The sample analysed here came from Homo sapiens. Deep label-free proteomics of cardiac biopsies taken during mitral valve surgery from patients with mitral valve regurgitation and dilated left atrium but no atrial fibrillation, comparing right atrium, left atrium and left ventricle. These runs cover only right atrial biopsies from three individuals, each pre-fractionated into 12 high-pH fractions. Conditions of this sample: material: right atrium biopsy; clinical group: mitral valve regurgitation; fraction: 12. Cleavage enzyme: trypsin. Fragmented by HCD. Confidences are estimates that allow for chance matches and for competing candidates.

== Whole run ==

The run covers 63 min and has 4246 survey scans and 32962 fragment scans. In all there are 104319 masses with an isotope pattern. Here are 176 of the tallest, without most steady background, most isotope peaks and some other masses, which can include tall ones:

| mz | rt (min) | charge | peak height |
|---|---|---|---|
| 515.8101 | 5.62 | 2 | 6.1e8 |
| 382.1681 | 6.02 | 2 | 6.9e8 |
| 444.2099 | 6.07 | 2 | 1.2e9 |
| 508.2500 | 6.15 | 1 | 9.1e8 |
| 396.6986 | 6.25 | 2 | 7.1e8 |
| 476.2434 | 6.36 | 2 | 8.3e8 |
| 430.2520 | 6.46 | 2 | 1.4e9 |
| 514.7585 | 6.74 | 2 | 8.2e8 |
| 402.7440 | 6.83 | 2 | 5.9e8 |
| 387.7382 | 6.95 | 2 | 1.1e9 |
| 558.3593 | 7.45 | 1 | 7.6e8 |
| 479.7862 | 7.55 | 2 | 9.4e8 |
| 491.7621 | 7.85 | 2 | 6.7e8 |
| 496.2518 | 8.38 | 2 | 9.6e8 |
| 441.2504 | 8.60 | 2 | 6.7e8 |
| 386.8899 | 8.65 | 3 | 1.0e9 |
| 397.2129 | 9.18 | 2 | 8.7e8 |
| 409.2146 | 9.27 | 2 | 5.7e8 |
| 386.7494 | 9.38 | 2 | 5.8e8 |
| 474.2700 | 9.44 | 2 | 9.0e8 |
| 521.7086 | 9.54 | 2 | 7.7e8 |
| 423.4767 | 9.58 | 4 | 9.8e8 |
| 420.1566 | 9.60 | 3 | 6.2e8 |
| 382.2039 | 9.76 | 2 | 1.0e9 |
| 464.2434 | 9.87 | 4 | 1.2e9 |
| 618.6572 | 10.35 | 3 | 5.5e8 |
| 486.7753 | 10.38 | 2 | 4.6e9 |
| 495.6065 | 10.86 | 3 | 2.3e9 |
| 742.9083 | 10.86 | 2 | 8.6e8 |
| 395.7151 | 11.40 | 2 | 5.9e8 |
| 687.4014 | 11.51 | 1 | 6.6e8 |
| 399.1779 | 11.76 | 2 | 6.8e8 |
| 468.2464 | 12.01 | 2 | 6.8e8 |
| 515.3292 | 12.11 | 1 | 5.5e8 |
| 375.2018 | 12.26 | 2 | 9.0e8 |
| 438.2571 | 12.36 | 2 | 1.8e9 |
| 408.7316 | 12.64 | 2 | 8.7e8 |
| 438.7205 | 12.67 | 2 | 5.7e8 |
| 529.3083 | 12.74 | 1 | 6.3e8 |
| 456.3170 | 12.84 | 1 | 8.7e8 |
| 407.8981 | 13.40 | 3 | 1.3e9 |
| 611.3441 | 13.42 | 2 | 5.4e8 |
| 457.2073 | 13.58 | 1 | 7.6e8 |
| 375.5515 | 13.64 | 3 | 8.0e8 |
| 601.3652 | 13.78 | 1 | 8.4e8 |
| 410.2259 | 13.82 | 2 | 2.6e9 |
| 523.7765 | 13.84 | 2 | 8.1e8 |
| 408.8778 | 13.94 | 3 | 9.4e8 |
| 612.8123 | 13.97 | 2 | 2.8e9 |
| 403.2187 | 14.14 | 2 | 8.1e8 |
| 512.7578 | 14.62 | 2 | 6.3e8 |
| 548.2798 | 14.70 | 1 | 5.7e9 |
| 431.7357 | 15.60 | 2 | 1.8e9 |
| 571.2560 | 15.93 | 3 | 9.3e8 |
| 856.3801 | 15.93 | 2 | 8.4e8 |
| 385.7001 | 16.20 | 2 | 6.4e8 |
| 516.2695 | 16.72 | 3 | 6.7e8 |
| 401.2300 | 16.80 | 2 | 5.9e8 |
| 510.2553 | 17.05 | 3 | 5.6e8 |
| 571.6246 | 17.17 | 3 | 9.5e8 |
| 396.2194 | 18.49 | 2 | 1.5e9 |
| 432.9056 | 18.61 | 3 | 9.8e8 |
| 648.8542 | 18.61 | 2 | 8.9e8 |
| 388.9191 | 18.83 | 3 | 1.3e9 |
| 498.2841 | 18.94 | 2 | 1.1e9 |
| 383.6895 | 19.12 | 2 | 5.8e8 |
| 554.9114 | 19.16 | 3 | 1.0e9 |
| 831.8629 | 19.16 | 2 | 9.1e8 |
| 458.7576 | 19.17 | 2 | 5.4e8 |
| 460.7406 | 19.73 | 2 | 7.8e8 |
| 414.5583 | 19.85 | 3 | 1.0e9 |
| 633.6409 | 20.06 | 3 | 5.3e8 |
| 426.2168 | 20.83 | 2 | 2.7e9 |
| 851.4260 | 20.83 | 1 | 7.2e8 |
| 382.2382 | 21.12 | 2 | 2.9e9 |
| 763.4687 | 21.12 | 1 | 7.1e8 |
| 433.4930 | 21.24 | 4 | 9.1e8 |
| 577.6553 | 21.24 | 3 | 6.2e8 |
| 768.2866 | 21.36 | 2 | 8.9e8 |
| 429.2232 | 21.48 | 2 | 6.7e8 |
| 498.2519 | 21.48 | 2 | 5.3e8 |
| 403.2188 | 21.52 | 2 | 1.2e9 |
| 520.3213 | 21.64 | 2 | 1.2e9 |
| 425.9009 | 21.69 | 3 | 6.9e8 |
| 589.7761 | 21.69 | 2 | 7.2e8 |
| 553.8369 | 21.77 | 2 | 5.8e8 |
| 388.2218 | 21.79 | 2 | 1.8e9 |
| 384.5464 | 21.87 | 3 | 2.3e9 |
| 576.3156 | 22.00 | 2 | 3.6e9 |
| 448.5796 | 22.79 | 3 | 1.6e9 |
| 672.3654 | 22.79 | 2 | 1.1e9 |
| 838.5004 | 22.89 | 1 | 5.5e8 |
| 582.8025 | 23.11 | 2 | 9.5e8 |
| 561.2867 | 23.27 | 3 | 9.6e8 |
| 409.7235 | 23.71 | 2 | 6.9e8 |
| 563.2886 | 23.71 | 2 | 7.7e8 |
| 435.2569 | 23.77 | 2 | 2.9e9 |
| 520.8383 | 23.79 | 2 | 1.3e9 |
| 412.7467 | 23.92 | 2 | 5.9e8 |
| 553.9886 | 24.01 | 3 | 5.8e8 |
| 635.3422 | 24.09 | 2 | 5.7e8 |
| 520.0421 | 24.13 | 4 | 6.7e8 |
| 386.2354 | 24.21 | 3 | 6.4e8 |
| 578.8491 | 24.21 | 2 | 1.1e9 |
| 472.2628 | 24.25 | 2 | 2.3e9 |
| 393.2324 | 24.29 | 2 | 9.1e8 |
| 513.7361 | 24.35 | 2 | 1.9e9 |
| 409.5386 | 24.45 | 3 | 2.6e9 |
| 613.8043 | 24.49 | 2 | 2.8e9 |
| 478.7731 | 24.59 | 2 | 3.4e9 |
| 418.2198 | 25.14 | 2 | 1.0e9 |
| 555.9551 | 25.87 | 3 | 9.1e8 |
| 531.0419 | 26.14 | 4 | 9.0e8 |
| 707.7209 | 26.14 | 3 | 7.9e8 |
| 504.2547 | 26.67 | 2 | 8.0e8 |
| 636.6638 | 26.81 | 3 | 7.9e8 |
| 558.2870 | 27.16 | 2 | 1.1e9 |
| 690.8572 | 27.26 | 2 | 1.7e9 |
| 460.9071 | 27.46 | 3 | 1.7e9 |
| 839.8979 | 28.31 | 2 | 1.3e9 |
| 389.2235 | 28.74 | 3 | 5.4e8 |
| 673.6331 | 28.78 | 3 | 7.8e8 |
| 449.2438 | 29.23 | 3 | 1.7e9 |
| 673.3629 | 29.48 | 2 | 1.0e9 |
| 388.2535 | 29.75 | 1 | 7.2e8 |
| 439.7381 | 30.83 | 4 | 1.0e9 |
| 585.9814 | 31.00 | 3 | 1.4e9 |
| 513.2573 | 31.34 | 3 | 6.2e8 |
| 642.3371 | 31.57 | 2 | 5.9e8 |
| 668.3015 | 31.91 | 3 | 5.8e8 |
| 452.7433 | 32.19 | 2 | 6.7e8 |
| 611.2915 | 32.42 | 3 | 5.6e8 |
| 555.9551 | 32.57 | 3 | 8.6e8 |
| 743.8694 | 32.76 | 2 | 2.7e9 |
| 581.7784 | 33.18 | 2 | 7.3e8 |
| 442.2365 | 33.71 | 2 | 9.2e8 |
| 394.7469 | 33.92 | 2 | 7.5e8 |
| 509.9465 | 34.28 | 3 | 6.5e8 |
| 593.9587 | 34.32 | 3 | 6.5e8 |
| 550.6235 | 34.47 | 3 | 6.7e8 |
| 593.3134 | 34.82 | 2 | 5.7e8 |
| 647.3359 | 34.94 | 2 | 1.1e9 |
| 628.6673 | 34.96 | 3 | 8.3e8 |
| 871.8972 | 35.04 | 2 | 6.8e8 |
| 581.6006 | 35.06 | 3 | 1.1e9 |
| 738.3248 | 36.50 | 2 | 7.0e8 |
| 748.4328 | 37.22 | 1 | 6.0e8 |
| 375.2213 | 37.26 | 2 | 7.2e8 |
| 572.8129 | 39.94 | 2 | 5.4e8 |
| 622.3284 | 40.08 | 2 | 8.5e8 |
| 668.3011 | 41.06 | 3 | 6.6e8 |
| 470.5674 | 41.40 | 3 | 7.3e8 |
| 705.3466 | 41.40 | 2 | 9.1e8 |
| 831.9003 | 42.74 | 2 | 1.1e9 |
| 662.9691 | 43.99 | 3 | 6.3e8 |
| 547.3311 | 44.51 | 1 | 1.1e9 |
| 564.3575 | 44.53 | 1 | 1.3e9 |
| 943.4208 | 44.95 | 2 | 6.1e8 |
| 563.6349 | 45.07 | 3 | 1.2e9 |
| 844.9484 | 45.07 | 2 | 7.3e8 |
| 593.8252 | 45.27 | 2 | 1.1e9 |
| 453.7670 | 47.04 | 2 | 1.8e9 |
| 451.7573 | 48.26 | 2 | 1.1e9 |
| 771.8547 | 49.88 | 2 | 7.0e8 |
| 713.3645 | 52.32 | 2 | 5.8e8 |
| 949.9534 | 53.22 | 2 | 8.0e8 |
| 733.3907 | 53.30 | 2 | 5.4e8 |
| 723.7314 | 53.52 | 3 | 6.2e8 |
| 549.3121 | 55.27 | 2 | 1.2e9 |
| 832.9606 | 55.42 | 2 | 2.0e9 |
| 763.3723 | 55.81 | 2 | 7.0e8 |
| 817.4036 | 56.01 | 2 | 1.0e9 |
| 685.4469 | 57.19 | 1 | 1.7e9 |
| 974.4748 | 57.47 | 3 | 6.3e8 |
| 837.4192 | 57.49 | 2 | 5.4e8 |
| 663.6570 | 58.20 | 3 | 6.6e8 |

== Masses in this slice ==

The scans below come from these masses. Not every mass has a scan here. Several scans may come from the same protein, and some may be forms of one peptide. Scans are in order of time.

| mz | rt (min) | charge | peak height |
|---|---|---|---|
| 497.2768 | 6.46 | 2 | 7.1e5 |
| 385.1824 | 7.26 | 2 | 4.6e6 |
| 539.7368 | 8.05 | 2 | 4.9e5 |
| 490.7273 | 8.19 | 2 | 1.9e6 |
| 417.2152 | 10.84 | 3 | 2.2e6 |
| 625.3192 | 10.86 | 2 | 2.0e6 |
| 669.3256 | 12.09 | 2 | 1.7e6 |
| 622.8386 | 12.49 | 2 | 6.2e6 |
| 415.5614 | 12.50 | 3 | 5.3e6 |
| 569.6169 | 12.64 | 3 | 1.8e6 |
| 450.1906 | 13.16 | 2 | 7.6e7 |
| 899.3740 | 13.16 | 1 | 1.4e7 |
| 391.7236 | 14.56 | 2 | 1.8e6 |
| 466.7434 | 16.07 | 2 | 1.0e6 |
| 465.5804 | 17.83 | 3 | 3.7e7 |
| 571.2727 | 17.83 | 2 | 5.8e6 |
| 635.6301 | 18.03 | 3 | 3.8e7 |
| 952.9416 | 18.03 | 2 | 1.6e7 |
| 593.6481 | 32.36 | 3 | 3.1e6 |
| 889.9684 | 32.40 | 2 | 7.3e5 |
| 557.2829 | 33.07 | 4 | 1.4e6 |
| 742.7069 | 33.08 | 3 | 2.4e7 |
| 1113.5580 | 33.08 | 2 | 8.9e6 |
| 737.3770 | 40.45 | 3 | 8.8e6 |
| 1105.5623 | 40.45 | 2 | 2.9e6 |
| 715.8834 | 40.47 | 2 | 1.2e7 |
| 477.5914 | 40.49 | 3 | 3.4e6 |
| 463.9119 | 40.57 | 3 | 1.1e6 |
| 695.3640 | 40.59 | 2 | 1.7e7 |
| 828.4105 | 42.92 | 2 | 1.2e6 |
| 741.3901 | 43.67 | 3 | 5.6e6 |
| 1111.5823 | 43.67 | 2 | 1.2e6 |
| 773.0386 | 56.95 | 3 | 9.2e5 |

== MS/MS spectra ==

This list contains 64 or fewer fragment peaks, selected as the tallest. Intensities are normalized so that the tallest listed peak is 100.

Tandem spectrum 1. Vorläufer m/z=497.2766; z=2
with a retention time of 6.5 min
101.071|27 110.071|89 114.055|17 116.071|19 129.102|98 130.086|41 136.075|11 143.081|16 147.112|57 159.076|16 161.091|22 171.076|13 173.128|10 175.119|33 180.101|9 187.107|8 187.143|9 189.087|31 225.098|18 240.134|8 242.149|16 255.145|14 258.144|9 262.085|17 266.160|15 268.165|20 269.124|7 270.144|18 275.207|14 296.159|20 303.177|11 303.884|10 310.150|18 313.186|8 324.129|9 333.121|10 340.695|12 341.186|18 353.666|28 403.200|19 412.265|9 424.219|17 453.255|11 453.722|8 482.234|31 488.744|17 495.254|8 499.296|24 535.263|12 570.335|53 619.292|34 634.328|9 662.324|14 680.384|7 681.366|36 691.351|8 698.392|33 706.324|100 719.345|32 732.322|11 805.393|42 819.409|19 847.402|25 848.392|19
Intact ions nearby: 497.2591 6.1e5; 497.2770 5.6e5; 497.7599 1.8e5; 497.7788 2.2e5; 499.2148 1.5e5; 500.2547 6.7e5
Peptide call: (-17.03)-QAIQASHKK (firm, 99%)
Marked peaks: [(101.07, "imm. Q"), (110.07, "imm. H"), (129.10, "y1-H2O"), (130.09, "y1-NH3"), (147.11, "y1"), (268.17, "a3"), (275.21, "y2"), (296.16, "b3"), (313.19, "int(AIQ)"), (340.70, "y6-H2O^2+"), (341.19, "y6-NH3^2+"), (412.27, "y3"), (424.22, "b4"), (495.25, "b5"), (499.30, "y4"), (570.34, "y5"), (680.38, "y6-H2O"), (681.37, "y6-NH3"), (691.35, "a7"), (698.39, "y6"), (719.35, "b7")]

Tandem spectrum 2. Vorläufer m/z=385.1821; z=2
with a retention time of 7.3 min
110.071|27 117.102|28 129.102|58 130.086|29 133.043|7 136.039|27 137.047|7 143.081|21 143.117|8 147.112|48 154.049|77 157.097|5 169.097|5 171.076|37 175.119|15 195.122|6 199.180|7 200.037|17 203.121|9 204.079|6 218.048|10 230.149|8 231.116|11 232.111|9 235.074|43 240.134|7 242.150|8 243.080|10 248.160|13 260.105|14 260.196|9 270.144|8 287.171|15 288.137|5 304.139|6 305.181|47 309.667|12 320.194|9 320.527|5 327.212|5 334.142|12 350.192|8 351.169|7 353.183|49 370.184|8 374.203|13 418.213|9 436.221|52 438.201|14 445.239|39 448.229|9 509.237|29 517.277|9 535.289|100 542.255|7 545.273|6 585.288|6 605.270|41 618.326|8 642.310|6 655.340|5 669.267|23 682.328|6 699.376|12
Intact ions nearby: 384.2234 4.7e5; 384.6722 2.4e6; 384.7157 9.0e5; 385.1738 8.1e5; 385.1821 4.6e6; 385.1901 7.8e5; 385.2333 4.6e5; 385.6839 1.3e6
Peptide call: SM(+15.99)VMGTK (firm, 99%)
Marked peaks: [(129.10, "y1-H2O"), (130.09, "y1-NH3"), (147.11, "y1"), (171.08, "b2-CH4SO"), (230.15, "y2-H2O"), (235.07, "b2"), (248.16, "y2"), (270.14, "b3-CH4SO"), (287.17, "y3-H2O"), (288.14, "int(VMG)"), (305.18, "y3"), (334.14, "b3"), (353.18, "parent-CH4SO^2+"), (418.21, "y4-H2O"), (436.22, "y4"), (517.28, "y5-H2O"), (535.29, "y5"), (618.33, "y6-CH4SO"), (682.33, "y6")]

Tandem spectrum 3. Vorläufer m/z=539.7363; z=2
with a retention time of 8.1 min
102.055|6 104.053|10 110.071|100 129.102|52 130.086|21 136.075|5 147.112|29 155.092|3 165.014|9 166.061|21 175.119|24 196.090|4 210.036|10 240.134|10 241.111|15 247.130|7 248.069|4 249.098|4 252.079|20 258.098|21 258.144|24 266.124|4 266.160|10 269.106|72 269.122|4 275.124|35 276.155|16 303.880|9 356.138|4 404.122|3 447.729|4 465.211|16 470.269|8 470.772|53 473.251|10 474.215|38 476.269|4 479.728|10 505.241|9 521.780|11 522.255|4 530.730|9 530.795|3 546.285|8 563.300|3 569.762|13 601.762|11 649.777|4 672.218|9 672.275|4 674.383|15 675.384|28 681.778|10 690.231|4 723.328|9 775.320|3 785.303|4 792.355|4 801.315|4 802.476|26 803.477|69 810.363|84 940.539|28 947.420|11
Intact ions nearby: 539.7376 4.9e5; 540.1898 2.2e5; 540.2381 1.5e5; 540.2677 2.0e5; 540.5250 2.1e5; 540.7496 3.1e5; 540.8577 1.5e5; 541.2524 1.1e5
Peptide call: MHSC(+57.02)SSLEK (firm, 99%)
Marked peaks: [(102.06, "imm. E"), (104.05, "imm. M"), (110.07, "imm. H"), (129.10, "y1-H2O"), (130.09, "y1-NH3"), (147.11, "y1"), (241.11, "a2"), (248.07, "int(SC(+57.02))"), (258.14, "y2-H2O"), (269.11, "b2"), (276.16, "y2"), (356.14, "b3"), (465.21, "y8-H2O^2+"), (474.22, "y8^2+"), (476.27, "y4"), (530.73, "parent-H2O^2+"), (563.30, "y5"), (672.22, "b6-H2O"), (690.23, "b6"), (723.33, "y6"), (785.30, "b7-H2O"), (792.36, "y7-H2O"), (810.36, "y7"), (947.42, "y8")]

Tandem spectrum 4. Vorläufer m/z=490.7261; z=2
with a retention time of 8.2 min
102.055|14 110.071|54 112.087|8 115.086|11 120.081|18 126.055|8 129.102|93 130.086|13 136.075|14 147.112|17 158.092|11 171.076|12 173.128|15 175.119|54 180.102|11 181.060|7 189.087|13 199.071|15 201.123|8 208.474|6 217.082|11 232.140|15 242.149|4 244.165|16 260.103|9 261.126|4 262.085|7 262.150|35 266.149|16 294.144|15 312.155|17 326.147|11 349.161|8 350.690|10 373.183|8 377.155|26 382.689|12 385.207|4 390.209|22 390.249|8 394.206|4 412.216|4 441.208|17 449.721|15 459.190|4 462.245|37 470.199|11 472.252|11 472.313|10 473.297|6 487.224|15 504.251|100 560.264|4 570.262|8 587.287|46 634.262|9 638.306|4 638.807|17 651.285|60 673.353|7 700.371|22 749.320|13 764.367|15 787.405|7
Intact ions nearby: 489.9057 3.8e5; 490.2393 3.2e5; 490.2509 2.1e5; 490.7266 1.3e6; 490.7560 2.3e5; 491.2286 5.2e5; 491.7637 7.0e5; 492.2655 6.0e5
Peptide call: ESLM(+15.99)NQSR (firm, 99%)
Marked peaks: [(102.06, "a1"), (112.09, "imm. R-NH3"), (158.09, "y1-NH3"), (175.12, "y1"), (189.09, "a2"), (199.07, "b2-H2O"), (217.08, "b2"), (262.15, "y2"), (312.16, "b3-H2O"), (326.15, "y5^2+"), (350.69, "y6-CH4SO^2+"), (373.18, "y3-NH3"), (382.69, "y6^2+"), (390.21, "y3"), (459.19, "b4-H2O"), (487.22, "y4-NH3"), (504.25, "y4"), (587.29, "y5-CH4SO"), (634.26, "y5-NH3"), (651.29, "y5"), (700.37, "y6-CH4SO"), (764.37, "y6"), (787.41, "y7-CH4SO")]

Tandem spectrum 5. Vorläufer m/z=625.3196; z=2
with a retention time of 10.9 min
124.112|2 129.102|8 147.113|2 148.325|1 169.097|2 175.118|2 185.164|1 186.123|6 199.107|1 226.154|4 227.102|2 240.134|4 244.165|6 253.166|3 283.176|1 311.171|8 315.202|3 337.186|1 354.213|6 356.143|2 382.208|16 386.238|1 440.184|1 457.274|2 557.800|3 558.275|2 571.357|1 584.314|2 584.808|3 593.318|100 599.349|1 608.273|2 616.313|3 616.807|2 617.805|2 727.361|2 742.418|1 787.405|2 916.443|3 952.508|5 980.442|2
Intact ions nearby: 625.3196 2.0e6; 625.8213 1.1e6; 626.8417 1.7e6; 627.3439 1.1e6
Peptide call: IRESLM(+15.99)NQSR (good, 90%)
Marked peaks: [(175.12, "y1"), (253.17, "b2-NH3"), (382.21, "b3-NH3"), (571.36, "a5"), (593.32, "parent-CH4SO^2+"), (599.35, "b5"), (616.31, "parent-H2O^2+"), (616.81, "parent-NH3^2+"), (787.41, "y7-CH4SO"), (916.44, "y8-CH4SO"), (980.44, "y8")]

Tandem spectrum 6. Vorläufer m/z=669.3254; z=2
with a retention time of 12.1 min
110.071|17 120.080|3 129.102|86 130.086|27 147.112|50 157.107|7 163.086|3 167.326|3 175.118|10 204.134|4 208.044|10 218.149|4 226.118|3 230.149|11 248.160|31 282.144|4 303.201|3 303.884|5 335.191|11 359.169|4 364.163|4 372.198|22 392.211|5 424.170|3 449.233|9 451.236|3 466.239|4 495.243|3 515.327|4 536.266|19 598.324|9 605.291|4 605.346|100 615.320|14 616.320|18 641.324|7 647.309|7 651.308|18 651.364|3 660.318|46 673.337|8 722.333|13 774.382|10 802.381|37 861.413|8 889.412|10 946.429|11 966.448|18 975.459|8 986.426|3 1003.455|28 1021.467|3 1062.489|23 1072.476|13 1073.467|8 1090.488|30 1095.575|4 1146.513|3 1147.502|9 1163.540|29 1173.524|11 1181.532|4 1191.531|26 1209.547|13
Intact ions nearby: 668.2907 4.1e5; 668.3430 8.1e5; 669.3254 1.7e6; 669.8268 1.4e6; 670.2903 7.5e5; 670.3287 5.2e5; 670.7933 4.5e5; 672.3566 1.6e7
Peptide call: RTNPFGESGGSTK (firm, 99%)
Marked peaks: [(120.08, "imm. F"), (129.10, "y1-H2O"), (130.09, "y1-NH3"), (147.11, "y1"), (230.15, "y2-H2O"), (248.16, "y2"), (335.19, "y3"), (359.17, "int(NPF)"), (372.20, "b3"), (392.21, "y4"), (449.23, "y5"), (451.24, "b4-H2O"), (536.27, "y6"), (616.32, "b5"), (660.32, "parent-H2O^2+"), (673.34, "b6"), (722.33, "y8"), (774.38, "a7"), (802.38, "b7"), (861.41, "a8"), (889.41, "b8"), (946.43, "b9"), (966.45, "y10"), (975.46, "a10"), (986.43, "b10-NH3"), (1003.46, "b10"), (1062.49, "y11-H2O"), (1072.48, "b11-H2O"), (1073.47, "b11-NH3"), (1090.49, "b11"), (1163.54, "y12-H2O"), (1173.52, "b12-H2O"), (1181.53, "y12"), (1191.53, "b12")]

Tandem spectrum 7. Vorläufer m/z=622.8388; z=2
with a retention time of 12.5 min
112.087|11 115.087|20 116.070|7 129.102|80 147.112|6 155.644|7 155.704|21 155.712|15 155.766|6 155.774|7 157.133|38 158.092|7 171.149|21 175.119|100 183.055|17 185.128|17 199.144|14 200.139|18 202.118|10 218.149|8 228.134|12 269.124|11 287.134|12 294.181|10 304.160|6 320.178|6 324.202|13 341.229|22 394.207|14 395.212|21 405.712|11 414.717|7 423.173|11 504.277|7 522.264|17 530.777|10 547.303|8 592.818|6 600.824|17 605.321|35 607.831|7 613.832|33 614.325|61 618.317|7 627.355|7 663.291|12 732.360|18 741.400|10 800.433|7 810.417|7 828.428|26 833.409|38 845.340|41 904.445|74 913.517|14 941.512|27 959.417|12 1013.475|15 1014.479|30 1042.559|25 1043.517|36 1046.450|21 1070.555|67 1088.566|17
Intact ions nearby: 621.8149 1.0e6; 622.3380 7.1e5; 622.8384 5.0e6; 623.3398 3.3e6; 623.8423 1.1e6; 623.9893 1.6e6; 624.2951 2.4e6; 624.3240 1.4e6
Peptide call: ALRATNNSLER (firm, 99%)
Marked peaks: [(112.09, "imm. R-NH3"), (157.13, "a2"), (158.09, "y1-NH3"), (175.12, "y1"), (185.13, "b2"), (287.13, "y2-NH3"), (304.16, "y2"), (324.20, "b3-NH3"), (341.23, "b3"), (405.71, "b8-H2O^2+"), (414.72, "b8^2+"), (504.28, "y4"), (522.26, "y9-NH3^2+"), (530.78, "y9^2+"), (613.83, "parent-H2O^2+"), (614.33, "parent-NH3^2+"), (618.32, "y5"), (627.36, "b6"), (732.36, "y6"), (741.40, "b7"), (800.43, "a8"), (810.42, "b8-H2O"), (828.43, "b8"), (833.41, "y7"), (904.45, "y8"), (913.52, "a9"), (941.51, "b9"), (1042.56, "a10"), (1043.52, "y9-NH3"), (1070.56, "b10")]

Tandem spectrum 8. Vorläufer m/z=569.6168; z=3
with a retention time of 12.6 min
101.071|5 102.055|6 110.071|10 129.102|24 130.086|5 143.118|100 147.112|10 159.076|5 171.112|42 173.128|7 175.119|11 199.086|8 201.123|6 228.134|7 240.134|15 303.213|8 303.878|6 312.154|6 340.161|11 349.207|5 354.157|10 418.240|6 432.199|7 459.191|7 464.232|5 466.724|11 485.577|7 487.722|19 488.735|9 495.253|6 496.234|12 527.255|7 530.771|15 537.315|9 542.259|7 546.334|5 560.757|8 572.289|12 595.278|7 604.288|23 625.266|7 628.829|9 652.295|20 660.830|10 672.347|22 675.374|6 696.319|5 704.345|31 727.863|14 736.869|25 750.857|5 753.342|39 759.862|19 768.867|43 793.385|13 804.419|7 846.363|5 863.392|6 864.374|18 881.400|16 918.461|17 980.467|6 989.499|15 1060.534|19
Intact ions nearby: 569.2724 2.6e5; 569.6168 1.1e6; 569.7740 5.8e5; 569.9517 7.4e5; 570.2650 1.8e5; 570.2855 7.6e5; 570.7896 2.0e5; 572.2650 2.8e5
Peptide call: AVESLM(+15.99)AANEEKDRK (firm, 99%)
Marked peaks: [(102.06, "imm. E"), (129.10, "y1-H2O"), (130.09, "y1-NH3"), (143.12, "a2"), (147.11, "y1"), (171.11, "b2"), (173.13, "int(SL-CO)"), (201.12, "int(SL)"), (303.21, "y2"), (418.24, "y3"), (495.25, "y8^2+"), (530.77, "y9^2+"), (546.33, "y4"), (572.29, "y10-CH4SO^2+"), (595.28, "y10-H2O^2+"), (604.29, "y10^2+"), (628.83, "y11-CH4SO^2+"), (660.83, "y11^2+"), (672.35, "y12-CH4SO^2+"), (675.37, "y5"), (704.35, "y12^2+"), (736.87, "y13-CH4SO^2+"), (759.86, "y13-H2O^2+"), (768.87, "y13^2+"), (804.42, "y6"), (918.46, "y7"), (989.50, "y8"), (1060.53, "y9")]

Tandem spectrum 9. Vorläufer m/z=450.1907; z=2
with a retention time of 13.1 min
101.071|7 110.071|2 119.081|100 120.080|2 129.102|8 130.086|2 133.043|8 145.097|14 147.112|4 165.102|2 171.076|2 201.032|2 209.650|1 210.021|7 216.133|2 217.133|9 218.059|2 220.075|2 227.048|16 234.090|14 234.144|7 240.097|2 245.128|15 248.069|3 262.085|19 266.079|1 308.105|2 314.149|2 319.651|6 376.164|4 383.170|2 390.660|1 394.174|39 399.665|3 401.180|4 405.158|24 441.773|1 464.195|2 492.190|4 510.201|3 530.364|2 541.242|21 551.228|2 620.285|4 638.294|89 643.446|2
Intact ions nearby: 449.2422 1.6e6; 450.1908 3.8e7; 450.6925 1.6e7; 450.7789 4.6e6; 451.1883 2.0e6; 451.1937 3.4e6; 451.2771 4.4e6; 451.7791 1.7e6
Peptide call: TC(+57.02)PFC(+57.02)SK (firm, 99%)
Marked peaks: [(120.08, "imm. F"), (129.10, "y1-H2O"), (130.09, "y1-NH3"), (133.04, "imm. C(cam)"), (147.11, "y1"), (216.13, "y2-H2O"), (217.13, "int(PF-CO)"), (220.08, "int(C(+57.02)S-CO)"), (234.09, "a2"), (234.14, "y2"), (245.13, "int(PF)"), (248.07, "int(C(+57.02)S)"), (262.09, "b2"), (308.11, "int(FC(+57.02))"), (319.65, "y5^2+"), (376.16, "y3-H2O"), (390.66, "y6-H2O^2+"), (394.17, "y3"), (399.67, "y6^2+"), (405.16, "int(C(+57.02)PF)"), (492.19, "int(PFC(+57.02)S)"), (541.24, "y4"), (620.29, "y5-H2O"), (638.29, "y5")]

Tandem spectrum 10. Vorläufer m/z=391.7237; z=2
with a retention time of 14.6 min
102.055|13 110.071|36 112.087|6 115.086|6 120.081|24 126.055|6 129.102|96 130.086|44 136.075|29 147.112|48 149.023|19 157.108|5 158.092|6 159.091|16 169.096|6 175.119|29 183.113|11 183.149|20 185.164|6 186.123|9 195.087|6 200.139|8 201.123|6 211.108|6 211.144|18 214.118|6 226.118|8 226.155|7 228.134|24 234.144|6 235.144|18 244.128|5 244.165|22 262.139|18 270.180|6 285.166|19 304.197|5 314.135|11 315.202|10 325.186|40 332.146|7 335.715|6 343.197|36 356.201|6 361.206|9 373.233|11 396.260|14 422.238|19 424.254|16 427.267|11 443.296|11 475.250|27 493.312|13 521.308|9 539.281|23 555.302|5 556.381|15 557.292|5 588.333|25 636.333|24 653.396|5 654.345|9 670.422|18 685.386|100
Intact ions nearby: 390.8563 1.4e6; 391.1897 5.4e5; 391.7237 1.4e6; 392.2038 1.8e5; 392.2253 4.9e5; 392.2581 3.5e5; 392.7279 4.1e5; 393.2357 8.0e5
Peptide call: PPLNVDK (firm, 99%)
Marked peaks: [(129.10, "y1-H2O"), (130.09, "y1-NH3"), (147.11, "y1"), (244.13, "y2-H2O"), (262.14, "y2"), (325.19, "int(PLN)"), (343.20, "y6^2+"), (361.21, "y3"), (422.24, "b4"), (424.25, "int(PLNV)"), (475.25, "y4"), (493.31, "a5"), (521.31, "b5"), (539.28, "int(PLNVD)"), (588.33, "y5"), (636.33, "b6"), (685.39, "y6")]

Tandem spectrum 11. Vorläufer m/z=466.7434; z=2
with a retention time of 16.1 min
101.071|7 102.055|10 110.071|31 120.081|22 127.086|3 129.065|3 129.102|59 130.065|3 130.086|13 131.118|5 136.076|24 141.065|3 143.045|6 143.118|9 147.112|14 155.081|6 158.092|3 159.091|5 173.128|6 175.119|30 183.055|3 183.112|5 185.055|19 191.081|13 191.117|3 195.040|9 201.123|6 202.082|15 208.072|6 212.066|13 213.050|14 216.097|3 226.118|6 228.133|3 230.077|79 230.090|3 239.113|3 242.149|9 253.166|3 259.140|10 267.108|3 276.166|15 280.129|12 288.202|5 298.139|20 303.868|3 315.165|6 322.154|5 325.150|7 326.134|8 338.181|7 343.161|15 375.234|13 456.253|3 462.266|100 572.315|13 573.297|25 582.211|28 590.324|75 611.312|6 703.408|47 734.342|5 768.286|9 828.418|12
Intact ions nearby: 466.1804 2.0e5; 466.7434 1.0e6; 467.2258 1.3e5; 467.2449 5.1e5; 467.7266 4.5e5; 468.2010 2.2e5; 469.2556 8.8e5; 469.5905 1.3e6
Peptide call: DNLQSVTR (firm, 99%)
Marked peaks: [(101.07, "imm. Q"), (158.09, "y1-NH3"), (173.13, "int(VT-CO)"), (175.12, "y1"), (183.11, "int(VT-H2O)"), (201.12, "int(VT)"), (202.08, "a2"), (212.07, "b2-H2O"), (213.05, "b2-NH3"), (216.10, "int(QS)"), (228.13, "int(NL)"), (230.08, "b2"), (242.15, "int(LQ)"), (259.14, "y2-NH3"), (276.17, "y2"), (315.17, "a3"), (325.15, "b3-H2O"), (326.13, "b3-NH3"), (343.16, "b3"), (375.23, "y3"), (462.27, "y4"), (572.32, "y5-H2O"), (573.30, "y5-NH3"), (590.32, "y5"), (703.41, "y6")]

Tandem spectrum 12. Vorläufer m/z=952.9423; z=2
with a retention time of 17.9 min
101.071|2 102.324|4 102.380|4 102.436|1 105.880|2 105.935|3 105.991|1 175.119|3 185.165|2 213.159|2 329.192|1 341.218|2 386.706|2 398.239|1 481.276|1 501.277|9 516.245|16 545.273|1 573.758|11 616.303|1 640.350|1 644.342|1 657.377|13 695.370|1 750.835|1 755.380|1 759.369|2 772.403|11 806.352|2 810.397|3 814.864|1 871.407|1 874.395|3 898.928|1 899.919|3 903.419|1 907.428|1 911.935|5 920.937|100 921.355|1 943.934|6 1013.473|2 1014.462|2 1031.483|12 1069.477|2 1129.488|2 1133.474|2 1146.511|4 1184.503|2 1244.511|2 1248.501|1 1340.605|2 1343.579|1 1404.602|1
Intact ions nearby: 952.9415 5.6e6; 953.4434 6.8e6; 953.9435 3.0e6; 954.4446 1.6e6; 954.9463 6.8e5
Peptide call: VLQGM(+15.99)VDDGSDDRPAGTR (firm, 99%)
Marked peaks: [(101.07, "imm. Q"), (175.12, "y1"), (185.17, "a2"), (213.16, "b2"), (341.22, "b3"), (398.24, "b4"), (481.28, "b5-CH4SO"), (501.28, "y5"), (516.25, "y10^2+"), (545.27, "b5"), (573.76, "y11^2+"), (640.35, "y6-NH3"), (644.34, "b6"), (657.38, "y6"), (695.37, "b7-CH4SO"), (755.38, "y7-NH3"), (759.37, "b7"), (772.40, "y7"), (806.35, "b16-H2O^2+"), (810.40, "b8-CH4SO"), (874.40, "b8"), (920.94, "parent-CH4SO^2+"), (943.93, "parent-H2O^2+"), (1013.47, "y10-H2O"), (1014.46, "y10-NH3"), (1031.48, "y10"), (1069.48, "b11-CH4SO"), (1129.49, "y11-NH3"), (1133.47, "b11"), (1146.51, "y11"), (1184.50, "b12-CH4SO"), (1244.51, "y12-NH3"), (1248.50, "b12"), (1340.61, "b13-CH4SO"), (1343.58, "y13-NH3"), (1404.60, "b13")]

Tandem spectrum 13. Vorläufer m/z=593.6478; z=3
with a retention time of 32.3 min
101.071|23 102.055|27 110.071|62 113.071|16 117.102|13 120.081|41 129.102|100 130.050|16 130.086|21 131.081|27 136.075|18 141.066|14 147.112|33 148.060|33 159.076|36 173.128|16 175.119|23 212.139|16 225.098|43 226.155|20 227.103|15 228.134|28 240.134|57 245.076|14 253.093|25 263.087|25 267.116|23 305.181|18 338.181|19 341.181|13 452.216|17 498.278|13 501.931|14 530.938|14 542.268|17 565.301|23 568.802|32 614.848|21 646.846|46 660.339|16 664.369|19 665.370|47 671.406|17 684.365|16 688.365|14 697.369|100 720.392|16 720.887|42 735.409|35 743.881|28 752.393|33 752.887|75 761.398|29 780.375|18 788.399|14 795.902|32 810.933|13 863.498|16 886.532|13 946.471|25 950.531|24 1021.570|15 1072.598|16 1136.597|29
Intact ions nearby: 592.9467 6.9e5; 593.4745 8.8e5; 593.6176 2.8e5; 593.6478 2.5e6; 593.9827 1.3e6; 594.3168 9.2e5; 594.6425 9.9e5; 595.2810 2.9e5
Peptide call: GTVQTGVDASKAVLM(+15.99)GTK (firm, 99%)
Marked peaks: [(101.07, "imm. Q"), (129.10, "y1-H2O"), (130.09, "y1-NH3"), (131.08, "a2"), (141.07, "b2-H2O"), (147.11, "y1"), (159.08, "b2"), (228.13, "int(VQ)"), (240.13, "b3-H2O"), (305.18, "y3"), (452.22, "y4"), (565.30, "y5"), (568.80, "y11^2+"), (614.85, "y13-CH4SO^2+"), (646.85, "y13^2+"), (664.37, "y6"), (665.37, "y14-CH4SO^2+"), (671.41, "y7-CH4SO"), (688.37, "y14-H2O^2+"), (697.37, "y14^2+"), (735.41, "y7"), (752.39, "y15-H2O^2+"), (752.89, "y15-NH3^2+"), (761.40, "y15^2+"), (810.93, "y16^2+"), (863.50, "y8"), (886.53, "y9-CH4SO"), (950.53, "y9"), (1021.57, "y10"), (1072.60, "y11-CH4SO"), (1136.60, "y11")]

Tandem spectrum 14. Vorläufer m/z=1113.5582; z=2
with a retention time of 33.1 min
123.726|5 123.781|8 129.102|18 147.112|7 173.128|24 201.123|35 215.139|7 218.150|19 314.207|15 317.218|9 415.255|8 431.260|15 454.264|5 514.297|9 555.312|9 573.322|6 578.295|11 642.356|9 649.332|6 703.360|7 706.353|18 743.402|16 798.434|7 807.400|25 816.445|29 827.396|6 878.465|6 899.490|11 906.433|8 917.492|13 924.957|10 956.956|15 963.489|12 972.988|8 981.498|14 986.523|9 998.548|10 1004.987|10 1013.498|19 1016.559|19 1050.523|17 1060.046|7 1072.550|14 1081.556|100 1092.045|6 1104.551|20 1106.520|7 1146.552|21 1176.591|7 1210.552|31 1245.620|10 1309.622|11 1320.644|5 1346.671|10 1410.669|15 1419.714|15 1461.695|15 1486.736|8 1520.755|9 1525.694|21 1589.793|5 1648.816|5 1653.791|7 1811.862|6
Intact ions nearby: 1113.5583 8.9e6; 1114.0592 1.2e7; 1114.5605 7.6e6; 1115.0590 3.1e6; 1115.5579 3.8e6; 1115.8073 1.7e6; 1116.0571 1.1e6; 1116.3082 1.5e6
Peptide call: TVLTGTKDTVC(+57.02)SGVTGAM(+15.99)NVAK (firm, 99%)
Marked peaks: [(129.10, "y1-H2O"), (147.11, "y1"), (173.13, "a2"), (201.12, "b2"), (215.14, "int(LT)"), (218.15, "y2"), (314.21, "b3"), (317.22, "y3"), (415.26, "b4"), (431.26, "y4"), (454.26, "b5-H2O"), (514.30, "y5-CH4SO"), (555.31, "b6-H2O"), (573.32, "b6"), (578.30, "y5"), (642.36, "y7-CH4SO"), (649.33, "y6"), (706.35, "y7"), (743.40, "y8-CH4SO"), (798.43, "b8-H2O"), (807.40, "y8"), (816.45, "b8"), (827.40, "y16^2+"), (899.49, "y10-CH4SO"), (906.43, "y18^2+"), (917.49, "b9"), (924.96, "y19-CH4SO^2+"), (956.96, "y19^2+"), (963.49, "y10"), (981.50, "y20-CH4SO^2+"), (986.52, "y11-CH4SO"), (998.55, "b10-H2O"), (1004.99, "b20^2+"), (1013.50, "y20^2+"), (1016.56, "b10"), (1050.52, "y11"), (1081.56, "parent-CH4SO^2+"), (1104.55, "parent-H2O^2+"), (1146.55, "y12-CH4SO"), (1176.59, "b11"), (1210.55, "y12"), (1245.62, "b12-H2O"), (1309.62, "y13"), (1320.64, "b13"), (1346.67, "y14-CH4SO"), (1410.67, "y14"), (1419.71, "b14"), (1461.70, "y15-CH4SO"), (1520.76, "b15"), (1525.69, "y15"), (1589.79, "y16-CH4SO"), (1648.82, "b17"), (1653.79, "y16"), (1811.86, "y18")]

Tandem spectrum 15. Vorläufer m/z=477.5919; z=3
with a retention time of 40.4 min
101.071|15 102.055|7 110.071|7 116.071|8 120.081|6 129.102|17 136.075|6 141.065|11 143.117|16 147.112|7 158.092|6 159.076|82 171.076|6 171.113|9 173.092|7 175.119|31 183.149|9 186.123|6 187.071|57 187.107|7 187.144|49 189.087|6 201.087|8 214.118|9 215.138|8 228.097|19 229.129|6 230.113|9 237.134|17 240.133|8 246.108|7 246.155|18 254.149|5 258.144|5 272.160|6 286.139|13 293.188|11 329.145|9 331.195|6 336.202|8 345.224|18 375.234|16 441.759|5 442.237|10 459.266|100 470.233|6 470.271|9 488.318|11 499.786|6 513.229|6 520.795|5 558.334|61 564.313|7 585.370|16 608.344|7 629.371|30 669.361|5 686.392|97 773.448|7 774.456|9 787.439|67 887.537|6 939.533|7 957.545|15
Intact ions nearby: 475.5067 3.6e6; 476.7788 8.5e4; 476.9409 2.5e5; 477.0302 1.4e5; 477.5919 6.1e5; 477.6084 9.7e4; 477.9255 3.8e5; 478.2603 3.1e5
Peptide call: DAVSTGLTGAVNVAR (firm, 99%)
Marked peaks: [(143.12, "int(AV-CO)"), (158.09, "y1-NH3"), (159.08, "a2"), (171.08, "int(ST-H2O)"), (171.11, "int(AV)"), (175.12, "y1"), (186.12, "int(VN-CO)"), (187.07, "b2"), (187.11, "int(VS)"), (187.14, "int(LT-CO)"), (189.09, "int(ST)"), (214.12, "int(VN)"), (215.14, "int(LT)"), (228.10, "int(STG-H2O)"), (229.13, "y2-NH3"), (230.11, "int(TGA)"), (246.11, "int(STG)"), (246.16, "y2"), (254.15, "int(TGL-H2O)"), (258.14, "a3"), (272.16, "int(TGL)"), (286.14, "b3"), (345.22, "y3"), (441.76, "y9-H2O^2+"), (442.24, "y4-NH3"), (459.27, "y4"), (470.27, "y10-H2O^2+"), (513.23, "b6-H2O"), (520.80, "y11-H2O^2+"), (558.33, "y5"), (564.31, "y12-H2O^2+"), (629.37, "y6"), (669.36, "y7-NH3"), (686.39, "y7"), (787.44, "y8"), (939.53, "y10-H2O"), (957.55, "y10")]

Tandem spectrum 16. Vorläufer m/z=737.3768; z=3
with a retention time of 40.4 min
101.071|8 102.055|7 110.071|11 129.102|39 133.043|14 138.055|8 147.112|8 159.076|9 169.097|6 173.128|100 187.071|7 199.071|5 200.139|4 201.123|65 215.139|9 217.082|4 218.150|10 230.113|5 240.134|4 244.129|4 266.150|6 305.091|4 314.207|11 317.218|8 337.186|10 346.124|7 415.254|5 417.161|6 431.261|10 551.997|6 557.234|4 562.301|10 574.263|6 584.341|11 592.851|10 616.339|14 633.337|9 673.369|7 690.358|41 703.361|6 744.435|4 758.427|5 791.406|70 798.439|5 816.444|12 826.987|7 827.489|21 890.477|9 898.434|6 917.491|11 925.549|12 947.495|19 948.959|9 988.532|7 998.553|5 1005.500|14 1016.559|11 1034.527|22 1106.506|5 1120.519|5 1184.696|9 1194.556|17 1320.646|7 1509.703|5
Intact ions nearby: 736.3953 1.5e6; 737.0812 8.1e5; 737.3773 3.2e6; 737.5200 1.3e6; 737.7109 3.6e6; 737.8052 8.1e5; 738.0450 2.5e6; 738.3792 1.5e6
Compared with scan 14, the neutral mass is about 15.99 Da lighter. Recurring here: scan 14's b8, b9, b10, b13, y1, y2, y3 and y4. Moved by the same mass: scan 14's y5 to 562.30, y6 to 633.34, y7 to 690.36, y8 to 791.41, y10 to 947.50.
Peptide call: TVLTGTKDTVC(+57.02)SGVTGAMNVAK (firm, 99%)
Marked peaks: [(129.10, "y1-H2O"), (133.04, "imm. C(cam)"), (147.11, "y1"), (159.08, "int(TG)"), (173.13, "a2"), (199.07, "int(DT-H2O)"), (200.14, "y2-H2O"), (201.12, "b2"), (215.14, "int(LT)"), (217.08, "int(DT)"), (218.15, "y2"), (230.11, "int(TGA)"), (244.13, "int(KD)"), (305.09, "int(C(+57.02)SG)"), (314.21, "b3"), (317.22, "y3"), (415.25, "b4"), (431.26, "y4"), (562.30, "y5"), (633.34, "y6"), (690.36, "y7"), (791.41, "y8"), (798.44, "b8-H2O"), (816.44, "b8"), (890.48, "y9"), (898.43, "y18^2+"), (917.49, "b9"), (947.50, "y10"), (948.96, "y19^2+"), (998.55, "b10-H2O"), (1005.50, "y20^2+"), (1016.56, "b10"), (1034.53, "y11"), (1194.56, "y12"), (1320.65, "b13"), (1509.70, "y15")]

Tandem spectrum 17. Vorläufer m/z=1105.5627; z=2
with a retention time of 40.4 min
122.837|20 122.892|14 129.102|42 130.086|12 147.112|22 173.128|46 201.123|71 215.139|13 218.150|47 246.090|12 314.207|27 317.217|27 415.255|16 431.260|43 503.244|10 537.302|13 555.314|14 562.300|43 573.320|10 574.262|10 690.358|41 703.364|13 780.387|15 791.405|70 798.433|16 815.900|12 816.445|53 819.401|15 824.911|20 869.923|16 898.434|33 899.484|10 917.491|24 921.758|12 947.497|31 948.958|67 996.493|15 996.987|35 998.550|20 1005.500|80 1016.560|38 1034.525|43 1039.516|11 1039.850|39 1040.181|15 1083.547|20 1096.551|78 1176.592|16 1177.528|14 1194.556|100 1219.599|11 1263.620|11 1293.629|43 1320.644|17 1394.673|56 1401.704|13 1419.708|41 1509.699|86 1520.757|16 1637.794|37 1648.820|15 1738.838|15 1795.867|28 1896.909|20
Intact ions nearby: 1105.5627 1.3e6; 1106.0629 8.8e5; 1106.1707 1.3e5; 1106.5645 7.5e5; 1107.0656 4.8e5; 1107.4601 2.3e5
Same neutral mass as scan 16, at another charge and at about the same time. Recurring here: that scan's y8, y10, y11, y12, y15, y18^2+, y19^2+ and y20^2+.
Peptide call: TVLTGTKDTVC(+57.02)SGVTGAMNVAK (firm, 99%)
Marked peaks: [(129.10, "y1-H2O"), (130.09, "y1-NH3"), (147.11, "y1"), (173.13, "a2"), (201.12, "b2"), (215.14, "int(LT)"), (218.15, "y2"), (246.09, "int(MN)"), (314.21, "b3"), (317.22, "y3"), (415.26, "b4"), (431.26, "y4"), (555.31, "b6-H2O"), (562.30, "y5"), (573.32, "b6"), (690.36, "y7"), (780.39, "b16-H2O^2+"), (791.41, "y8"), (798.43, "b8-H2O"), (815.90, "b17-H2O^2+"), (816.45, "b8"), (819.40, "y16^2+"), (824.91, "b17^2+"), (869.92, "y17^2+"), (898.43, "y18^2+"), (899.48, "b9-H2O"), (917.49, "b9"), (947.50, "y10"), (948.96, "y19^2+"), (996.49, "y20-H2O^2+"), (996.99, "b20^2+"), (998.55, "b10-H2O"), (1005.50, "y20^2+"), (1016.56, "b10"), (1034.53, "y11"), (1096.55, "parent-H2O^2+"), (1176.59, "b11"), (1177.53, "y12-NH3"), (1194.56, "y12"), (1263.62, "b12"), (1293.63, "y13"), (1320.64, "b13"), (1394.67, "y14"), (1401.70, "b14-H2O"), (1419.71, "b14"), (1509.70, "y15"), (1520.76, "b15"), (1637.79, "y16"), (1648.82, "b17"), (1738.84, "y17"), (1795.87, "y18"), (1896.91, "y19")]

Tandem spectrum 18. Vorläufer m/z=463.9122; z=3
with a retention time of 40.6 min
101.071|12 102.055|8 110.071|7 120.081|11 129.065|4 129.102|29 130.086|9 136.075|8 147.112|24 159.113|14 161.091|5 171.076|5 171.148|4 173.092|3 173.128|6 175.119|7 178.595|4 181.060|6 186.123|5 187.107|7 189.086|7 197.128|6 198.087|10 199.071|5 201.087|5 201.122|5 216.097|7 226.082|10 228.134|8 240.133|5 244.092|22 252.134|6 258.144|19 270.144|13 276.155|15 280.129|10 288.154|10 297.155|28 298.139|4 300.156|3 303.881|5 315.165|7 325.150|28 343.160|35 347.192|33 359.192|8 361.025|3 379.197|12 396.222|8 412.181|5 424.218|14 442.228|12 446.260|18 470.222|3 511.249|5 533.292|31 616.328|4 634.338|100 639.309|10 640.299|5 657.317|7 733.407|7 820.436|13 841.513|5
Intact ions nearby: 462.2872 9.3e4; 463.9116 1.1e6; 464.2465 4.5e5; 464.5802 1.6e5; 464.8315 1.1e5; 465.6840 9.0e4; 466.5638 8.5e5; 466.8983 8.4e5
Peptide call: ENVVQSVTSVAEK (firm, 99%)
Marked peaks: [(101.07, "imm. Q"), (102.06, "a1"), (129.10, "y1-H2O"), (130.09, "y1-NH3"), (147.11, "y1"), (159.11, "int(SV-CO)"), (161.09, "int(TS-CO)"), (171.08, "int(TS-H2O)"), (173.09, "int(AE-CO)"), (173.13, "int(VT-CO)"), (187.11, "int(SV)"), (189.09, "int(TS)"), (201.09, "int(AE)"), (201.12, "int(VT)"), (216.10, "a2"), (226.08, "b2-H2O"), (228.13, "int(VQ)"), (244.09, "b2"), (258.14, "y2-H2O"), (270.14, "int(SVT-H2O)"), (276.16, "y2"), (288.15, "int(SVT)"), (300.16, "int(VAE)"), (315.17, "a3"), (325.15, "b3-H2O"), (343.16, "b3"), (347.19, "y3"), (359.19, "int(TSVA)"), (424.22, "b4-H2O"), (442.23, "b4"), (446.26, "y4"), (533.29, "y5"), (616.33, "y6-H2O"), (634.34, "y6"), (639.31, "b6-H2O"), (657.32, "b6"), (733.41, "y7"), (820.44, "y8")]

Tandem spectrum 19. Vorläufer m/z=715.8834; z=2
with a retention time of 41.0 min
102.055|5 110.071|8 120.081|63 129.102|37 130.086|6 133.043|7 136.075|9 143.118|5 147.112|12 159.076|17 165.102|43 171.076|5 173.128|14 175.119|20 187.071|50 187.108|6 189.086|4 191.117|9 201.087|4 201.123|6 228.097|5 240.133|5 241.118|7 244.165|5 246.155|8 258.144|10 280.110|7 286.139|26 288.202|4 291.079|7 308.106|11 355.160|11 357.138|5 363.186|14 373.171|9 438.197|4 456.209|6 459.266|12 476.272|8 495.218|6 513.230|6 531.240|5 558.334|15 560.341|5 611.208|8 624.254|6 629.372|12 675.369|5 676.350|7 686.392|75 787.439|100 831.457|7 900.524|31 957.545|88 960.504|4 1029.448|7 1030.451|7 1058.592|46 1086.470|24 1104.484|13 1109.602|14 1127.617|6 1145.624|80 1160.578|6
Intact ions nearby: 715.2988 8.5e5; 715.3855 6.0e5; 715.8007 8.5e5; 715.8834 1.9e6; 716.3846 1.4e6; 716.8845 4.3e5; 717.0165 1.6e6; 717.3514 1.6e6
Same neutral mass as scan 15, in a different charge state. Shared peaks include scan 15's y1, y2, y4, y5, y6, y7, y8 and y10.
Peptide call: DAVSTGLTGAVNVAR (firm, 99%)
Marked peaks: [(159.08, "a2"), (171.08, "int(ST-H2O)"), (175.12, "y1"), (187.07, "b2"), (187.11, "int(VS)"), (189.09, "int(ST)"), (246.16, "y2"), (258.14, "a3"), (286.14, "b3"), (355.16, "b4-H2O"), (373.17, "b4"), (456.21, "b5-H2O"), (459.27, "y4"), (513.23, "b6-H2O"), (531.24, "b6"), (558.33, "y5"), (629.37, "y6"), (686.39, "y7"), (787.44, "y8"), (900.52, "y9"), (957.55, "y10"), (1058.59, "y11"), (1127.62, "y12-H2O"), (1145.62, "y12")]

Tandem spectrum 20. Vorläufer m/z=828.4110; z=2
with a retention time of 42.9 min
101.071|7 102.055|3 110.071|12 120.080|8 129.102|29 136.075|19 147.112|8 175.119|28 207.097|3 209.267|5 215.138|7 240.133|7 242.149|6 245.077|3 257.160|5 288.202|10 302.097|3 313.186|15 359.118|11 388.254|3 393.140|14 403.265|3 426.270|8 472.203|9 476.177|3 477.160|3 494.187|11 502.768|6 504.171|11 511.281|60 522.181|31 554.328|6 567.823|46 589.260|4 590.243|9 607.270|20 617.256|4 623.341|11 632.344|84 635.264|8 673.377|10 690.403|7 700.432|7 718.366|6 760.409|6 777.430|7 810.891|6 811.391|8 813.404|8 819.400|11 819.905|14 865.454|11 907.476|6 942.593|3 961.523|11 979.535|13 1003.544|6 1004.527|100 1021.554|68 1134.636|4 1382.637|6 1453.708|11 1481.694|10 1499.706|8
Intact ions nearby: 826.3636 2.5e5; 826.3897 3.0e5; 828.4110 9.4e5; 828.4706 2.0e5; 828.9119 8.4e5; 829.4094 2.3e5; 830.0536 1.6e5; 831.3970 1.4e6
Peptide call: YGGDEIPFSPYRVR (firm, 99%)
Marked peaks: [(102.06, "imm. E"), (120.08, "imm. F"), (136.08, "imm. Y"), (175.12, "y1"), (245.08, "int(DE)"), (257.16, "y2-NH3"), (302.10, "int(GDE)"), (359.12, "int(GGDE)"), (393.14, "b4"), (494.19, "a5"), (502.77, "y8-NH3^2+"), (504.17, "b5-H2O"), (511.28, "y8^2+"), (522.18, "b5"), (567.82, "y9^2+"), (607.27, "a6"), (617.26, "b6-H2O"), (623.34, "y10-H2O^2+"), (632.34, "y10^2+"), (635.26, "b6"), (673.38, "y5-NH3"), (690.40, "y5"), (718.37, "y12^2+"), (760.41, "y6-NH3"), (777.43, "y6"), (819.40, "parent-H2O^2+"), (819.91, "parent-H2O^2+ M+1"), (907.48, "y7-NH3"), (1003.54, "y8-H2O"), (1004.53, "y8-NH3"), (1021.55, "y8"), (1134.64, "y9"), (1382.64, "b12"), (1453.71, "a13"), (1481.69, "b13")]

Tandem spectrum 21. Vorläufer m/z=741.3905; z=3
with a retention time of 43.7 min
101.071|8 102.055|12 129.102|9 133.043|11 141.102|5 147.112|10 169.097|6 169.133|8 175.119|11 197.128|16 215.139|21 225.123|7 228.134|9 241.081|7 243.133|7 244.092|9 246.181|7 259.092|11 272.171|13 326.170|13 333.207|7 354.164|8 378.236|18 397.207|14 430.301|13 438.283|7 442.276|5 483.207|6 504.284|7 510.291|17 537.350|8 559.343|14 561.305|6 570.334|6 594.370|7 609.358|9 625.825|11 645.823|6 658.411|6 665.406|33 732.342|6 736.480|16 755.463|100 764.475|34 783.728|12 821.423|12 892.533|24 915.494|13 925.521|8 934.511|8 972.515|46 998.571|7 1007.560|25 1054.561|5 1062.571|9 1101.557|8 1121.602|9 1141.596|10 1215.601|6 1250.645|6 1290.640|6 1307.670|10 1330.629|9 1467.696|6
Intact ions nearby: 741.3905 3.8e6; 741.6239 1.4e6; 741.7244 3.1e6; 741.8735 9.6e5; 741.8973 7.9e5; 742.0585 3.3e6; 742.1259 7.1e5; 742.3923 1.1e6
Peptide call: APLRVQVQDNEGC(+57.02)PVEALVK (firm, 99%)
Marked peaks: [(101.07, "imm. Q"), (102.06, "imm. E"), (129.10, "y1-H2O"), (133.04, "imm. C(cam)"), (141.10, "a2"), (147.11, "y1"), (169.10, "b2"), (169.13, "int(PV-CO)"), (197.13, "int(PV)"), (228.13, "int(VQ)"), (244.09, "int(QD)"), (246.18, "y2"), (326.17, "int(PVE)"), (333.21, "b6^2+"), (378.24, "y7^2+"), (397.21, "int(PVEA)"), (430.30, "y4"), (438.28, "b4"), (504.28, "b9^2+"), (510.29, "int(PVEAL)"), (537.35, "b5"), (559.34, "y5"), (561.31, "b10^2+"), (594.37, "int(PLRVQ)"), (609.36, "int(PVEALV)"), (625.83, "b11^2+"), (645.82, "b12-NH3^2+"), (658.41, "y6"), (665.41, "b6"), (736.48, "a7"), (755.46, "y7"), (764.48, "b7"), (892.53, "b8"), (915.49, "y8"), (972.52, "y9"), (1007.56, "b9"), (1101.56, "y10"), (1121.60, "b10"), (1215.60, "y11"), (1250.65, "b11"), (1290.64, "b12-NH3"), (1307.67, "b12"), (1330.63, "y12"), (1467.70, "b13")]

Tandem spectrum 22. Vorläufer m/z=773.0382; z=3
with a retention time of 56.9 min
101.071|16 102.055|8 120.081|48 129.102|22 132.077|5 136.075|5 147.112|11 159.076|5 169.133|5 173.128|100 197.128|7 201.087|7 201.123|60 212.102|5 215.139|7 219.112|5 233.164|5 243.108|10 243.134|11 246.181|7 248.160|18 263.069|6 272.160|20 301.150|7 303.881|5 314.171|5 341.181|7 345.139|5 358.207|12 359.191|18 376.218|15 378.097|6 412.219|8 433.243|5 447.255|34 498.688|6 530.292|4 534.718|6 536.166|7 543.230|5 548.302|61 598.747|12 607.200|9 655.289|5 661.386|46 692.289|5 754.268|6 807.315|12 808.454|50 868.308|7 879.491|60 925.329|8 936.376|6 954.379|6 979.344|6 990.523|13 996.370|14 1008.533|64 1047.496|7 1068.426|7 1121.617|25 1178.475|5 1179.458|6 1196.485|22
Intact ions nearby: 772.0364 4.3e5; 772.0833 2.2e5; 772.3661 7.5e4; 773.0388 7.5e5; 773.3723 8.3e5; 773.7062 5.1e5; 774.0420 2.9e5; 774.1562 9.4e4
Peptide call: SIASADM(+15.99)DFNQLEAFLTAQTK (firm, 99%)
Marked peaks: [(101.07, "imm. Q"), (102.06, "imm. E"), (120.08, "imm. F"), (129.10, "y1-H2O"), (147.11, "y1"), (159.08, "int(AS)"), (173.13, "a2"), (197.13, "int(LT-H2O)"), (201.09, "int(EA)"), (201.12, "b2"), (215.14, "int(LT)"), (219.11, "int(AF)"), (243.11, "int(NQ)"), (243.13, "int(LE)"), (248.16, "y2"), (263.07, "int(DM(+15.99))"), (272.16, "b3"), (301.15, "int(TAQ)"), (314.17, "int(LEA)"), (341.18, "b4-H2O"), (345.14, "int(ASAD)"), (358.21, "y3-H2O"), (359.19, "b4"), (376.22, "y3"), (378.10, "int(DM(+15.99)D)"), (412.22, "b5-H2O"), (433.24, "int(AFLT)"), (447.26, "y4"), (530.29, "y5-H2O"), (548.30, "y5"), (661.39, "y6"), (692.29, "b7"), (807.32, "b8"), (808.45, "y7"), (879.49, "y8"), (936.38, "b9-H2O"), (954.38, "b9"), (990.52, "y9-H2O"), (1008.53, "y9"), (1068.43, "b10"), (1121.62, "y10"), (1178.48, "b11-H2O"), (1179.46, "b11-NH3"), (1196.49, "b11")]

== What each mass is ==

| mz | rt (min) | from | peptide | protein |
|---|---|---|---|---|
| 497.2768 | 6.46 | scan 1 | (-17.03)-QAIQASHKK | C6 |
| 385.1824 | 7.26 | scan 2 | SM(+15.99)VMGTK | PLIN4 |
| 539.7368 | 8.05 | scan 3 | MHSC(+57.02)SSLEK | DST |
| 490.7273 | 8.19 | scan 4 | ESLM(+15.99)NQSR | COMMD1 |
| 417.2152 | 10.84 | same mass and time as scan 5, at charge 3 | IRESLM(+15.99)NQSR | COMMD1 |
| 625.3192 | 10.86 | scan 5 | IRESLM(+15.99)NQSR | COMMD1 |
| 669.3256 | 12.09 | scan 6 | RTNPFGESGGSTK | APPL1 |
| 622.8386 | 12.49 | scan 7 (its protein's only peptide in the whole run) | ALRATNNSLER | USP5 (rests on one peptide) |
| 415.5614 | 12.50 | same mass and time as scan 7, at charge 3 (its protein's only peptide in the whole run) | ALRATNNSLER | USP5 (rests on one peptide) |
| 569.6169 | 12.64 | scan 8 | AVESLM(+15.99)AANEEKDRK | PPFIBP1 (or a close relative) |
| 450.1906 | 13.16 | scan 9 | TC(+57.02)PFC(+57.02)SK | PTGES2 |
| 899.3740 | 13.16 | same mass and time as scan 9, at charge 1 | TC(+57.02)PFC(+57.02)SK | PTGES2 |
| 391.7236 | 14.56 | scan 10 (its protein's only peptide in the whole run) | PPLNVDK | MRAS (rests on one peptide) |
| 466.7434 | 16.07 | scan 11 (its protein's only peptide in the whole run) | DNLQSVTR | RGS3 (rests on one peptide) |
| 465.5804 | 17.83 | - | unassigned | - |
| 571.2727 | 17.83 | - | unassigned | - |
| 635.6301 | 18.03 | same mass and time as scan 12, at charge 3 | VLQGM(+15.99)VDDGSDDRPAGTR | PDLIM3 |
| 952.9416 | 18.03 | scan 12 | VLQGM(+15.99)VDDGSDDRPAGTR | PDLIM3 |
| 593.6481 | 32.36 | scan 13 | GTVQTGVDASKAVLM(+15.99)GTK | PLIN4 |
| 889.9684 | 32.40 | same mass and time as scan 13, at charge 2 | GTVQTGVDASKAVLM(+15.99)GTK | PLIN4 |
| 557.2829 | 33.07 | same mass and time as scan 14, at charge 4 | TVLTGTKDTVC(+57.02)SGVTGAM(+15.99)NVAK | PLIN4 |
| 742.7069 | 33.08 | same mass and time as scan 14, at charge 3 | TVLTGTKDTVC(+57.02)SGVTGAM(+15.99)NVAK | PLIN4 |
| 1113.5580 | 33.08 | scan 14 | TVLTGTKDTVC(+57.02)SGVTGAM(+15.99)NVAK | PLIN4 |
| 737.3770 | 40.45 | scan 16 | TVLTGTKDTVC(+57.02)SGVTGAMNVAK | PLIN4 |
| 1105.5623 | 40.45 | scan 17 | TVLTGTKDTVC(+57.02)SGVTGAMNVAK | PLIN4 |
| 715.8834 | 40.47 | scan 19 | DAVSTGLTGAVNVAR | PLIN4 |
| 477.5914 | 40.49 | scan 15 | DAVSTGLTGAVNVAR | PLIN4 |
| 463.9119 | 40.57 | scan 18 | ENVVQSVTSVAEK | SNCG |
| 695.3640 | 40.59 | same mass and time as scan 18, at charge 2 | ENVVQSVTSVAEK | SNCG |
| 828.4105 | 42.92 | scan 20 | YGGDEIPFSPYRVR | FLNA |
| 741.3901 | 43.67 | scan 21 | APLRVQVQDNEGC(+57.02)PVEALVK | FLNA |
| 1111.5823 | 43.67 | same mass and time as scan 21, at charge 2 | APLRVQVQDNEGC(+57.02)PVEALVK | FLNA |
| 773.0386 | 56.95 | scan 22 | SIASADM(+15.99)DFNQLEAFLTAQTK | COMMD1 |

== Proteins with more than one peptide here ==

- Scans 2, 13, 14, 15, 16, 17 and 19: 4 peptides of Perilipin-4 (PLIN4, Q96Q06). These scans cover residues 236-250, 262-283, 394-400 and 977-994 of its 1371 residues.
- Scans 4, 5 and 22: 3 peptides of COMM domain-containing protein 1 (COMMD1, Q8N668). These scans cover residues 61-81 and 105-114 of its 190 residues.
- Scans 20 and 21: 2 peptides of Filamin-A (FLNA, P21333). These scans cover residues 705-724 and 1622-1635 of its 2647 residues.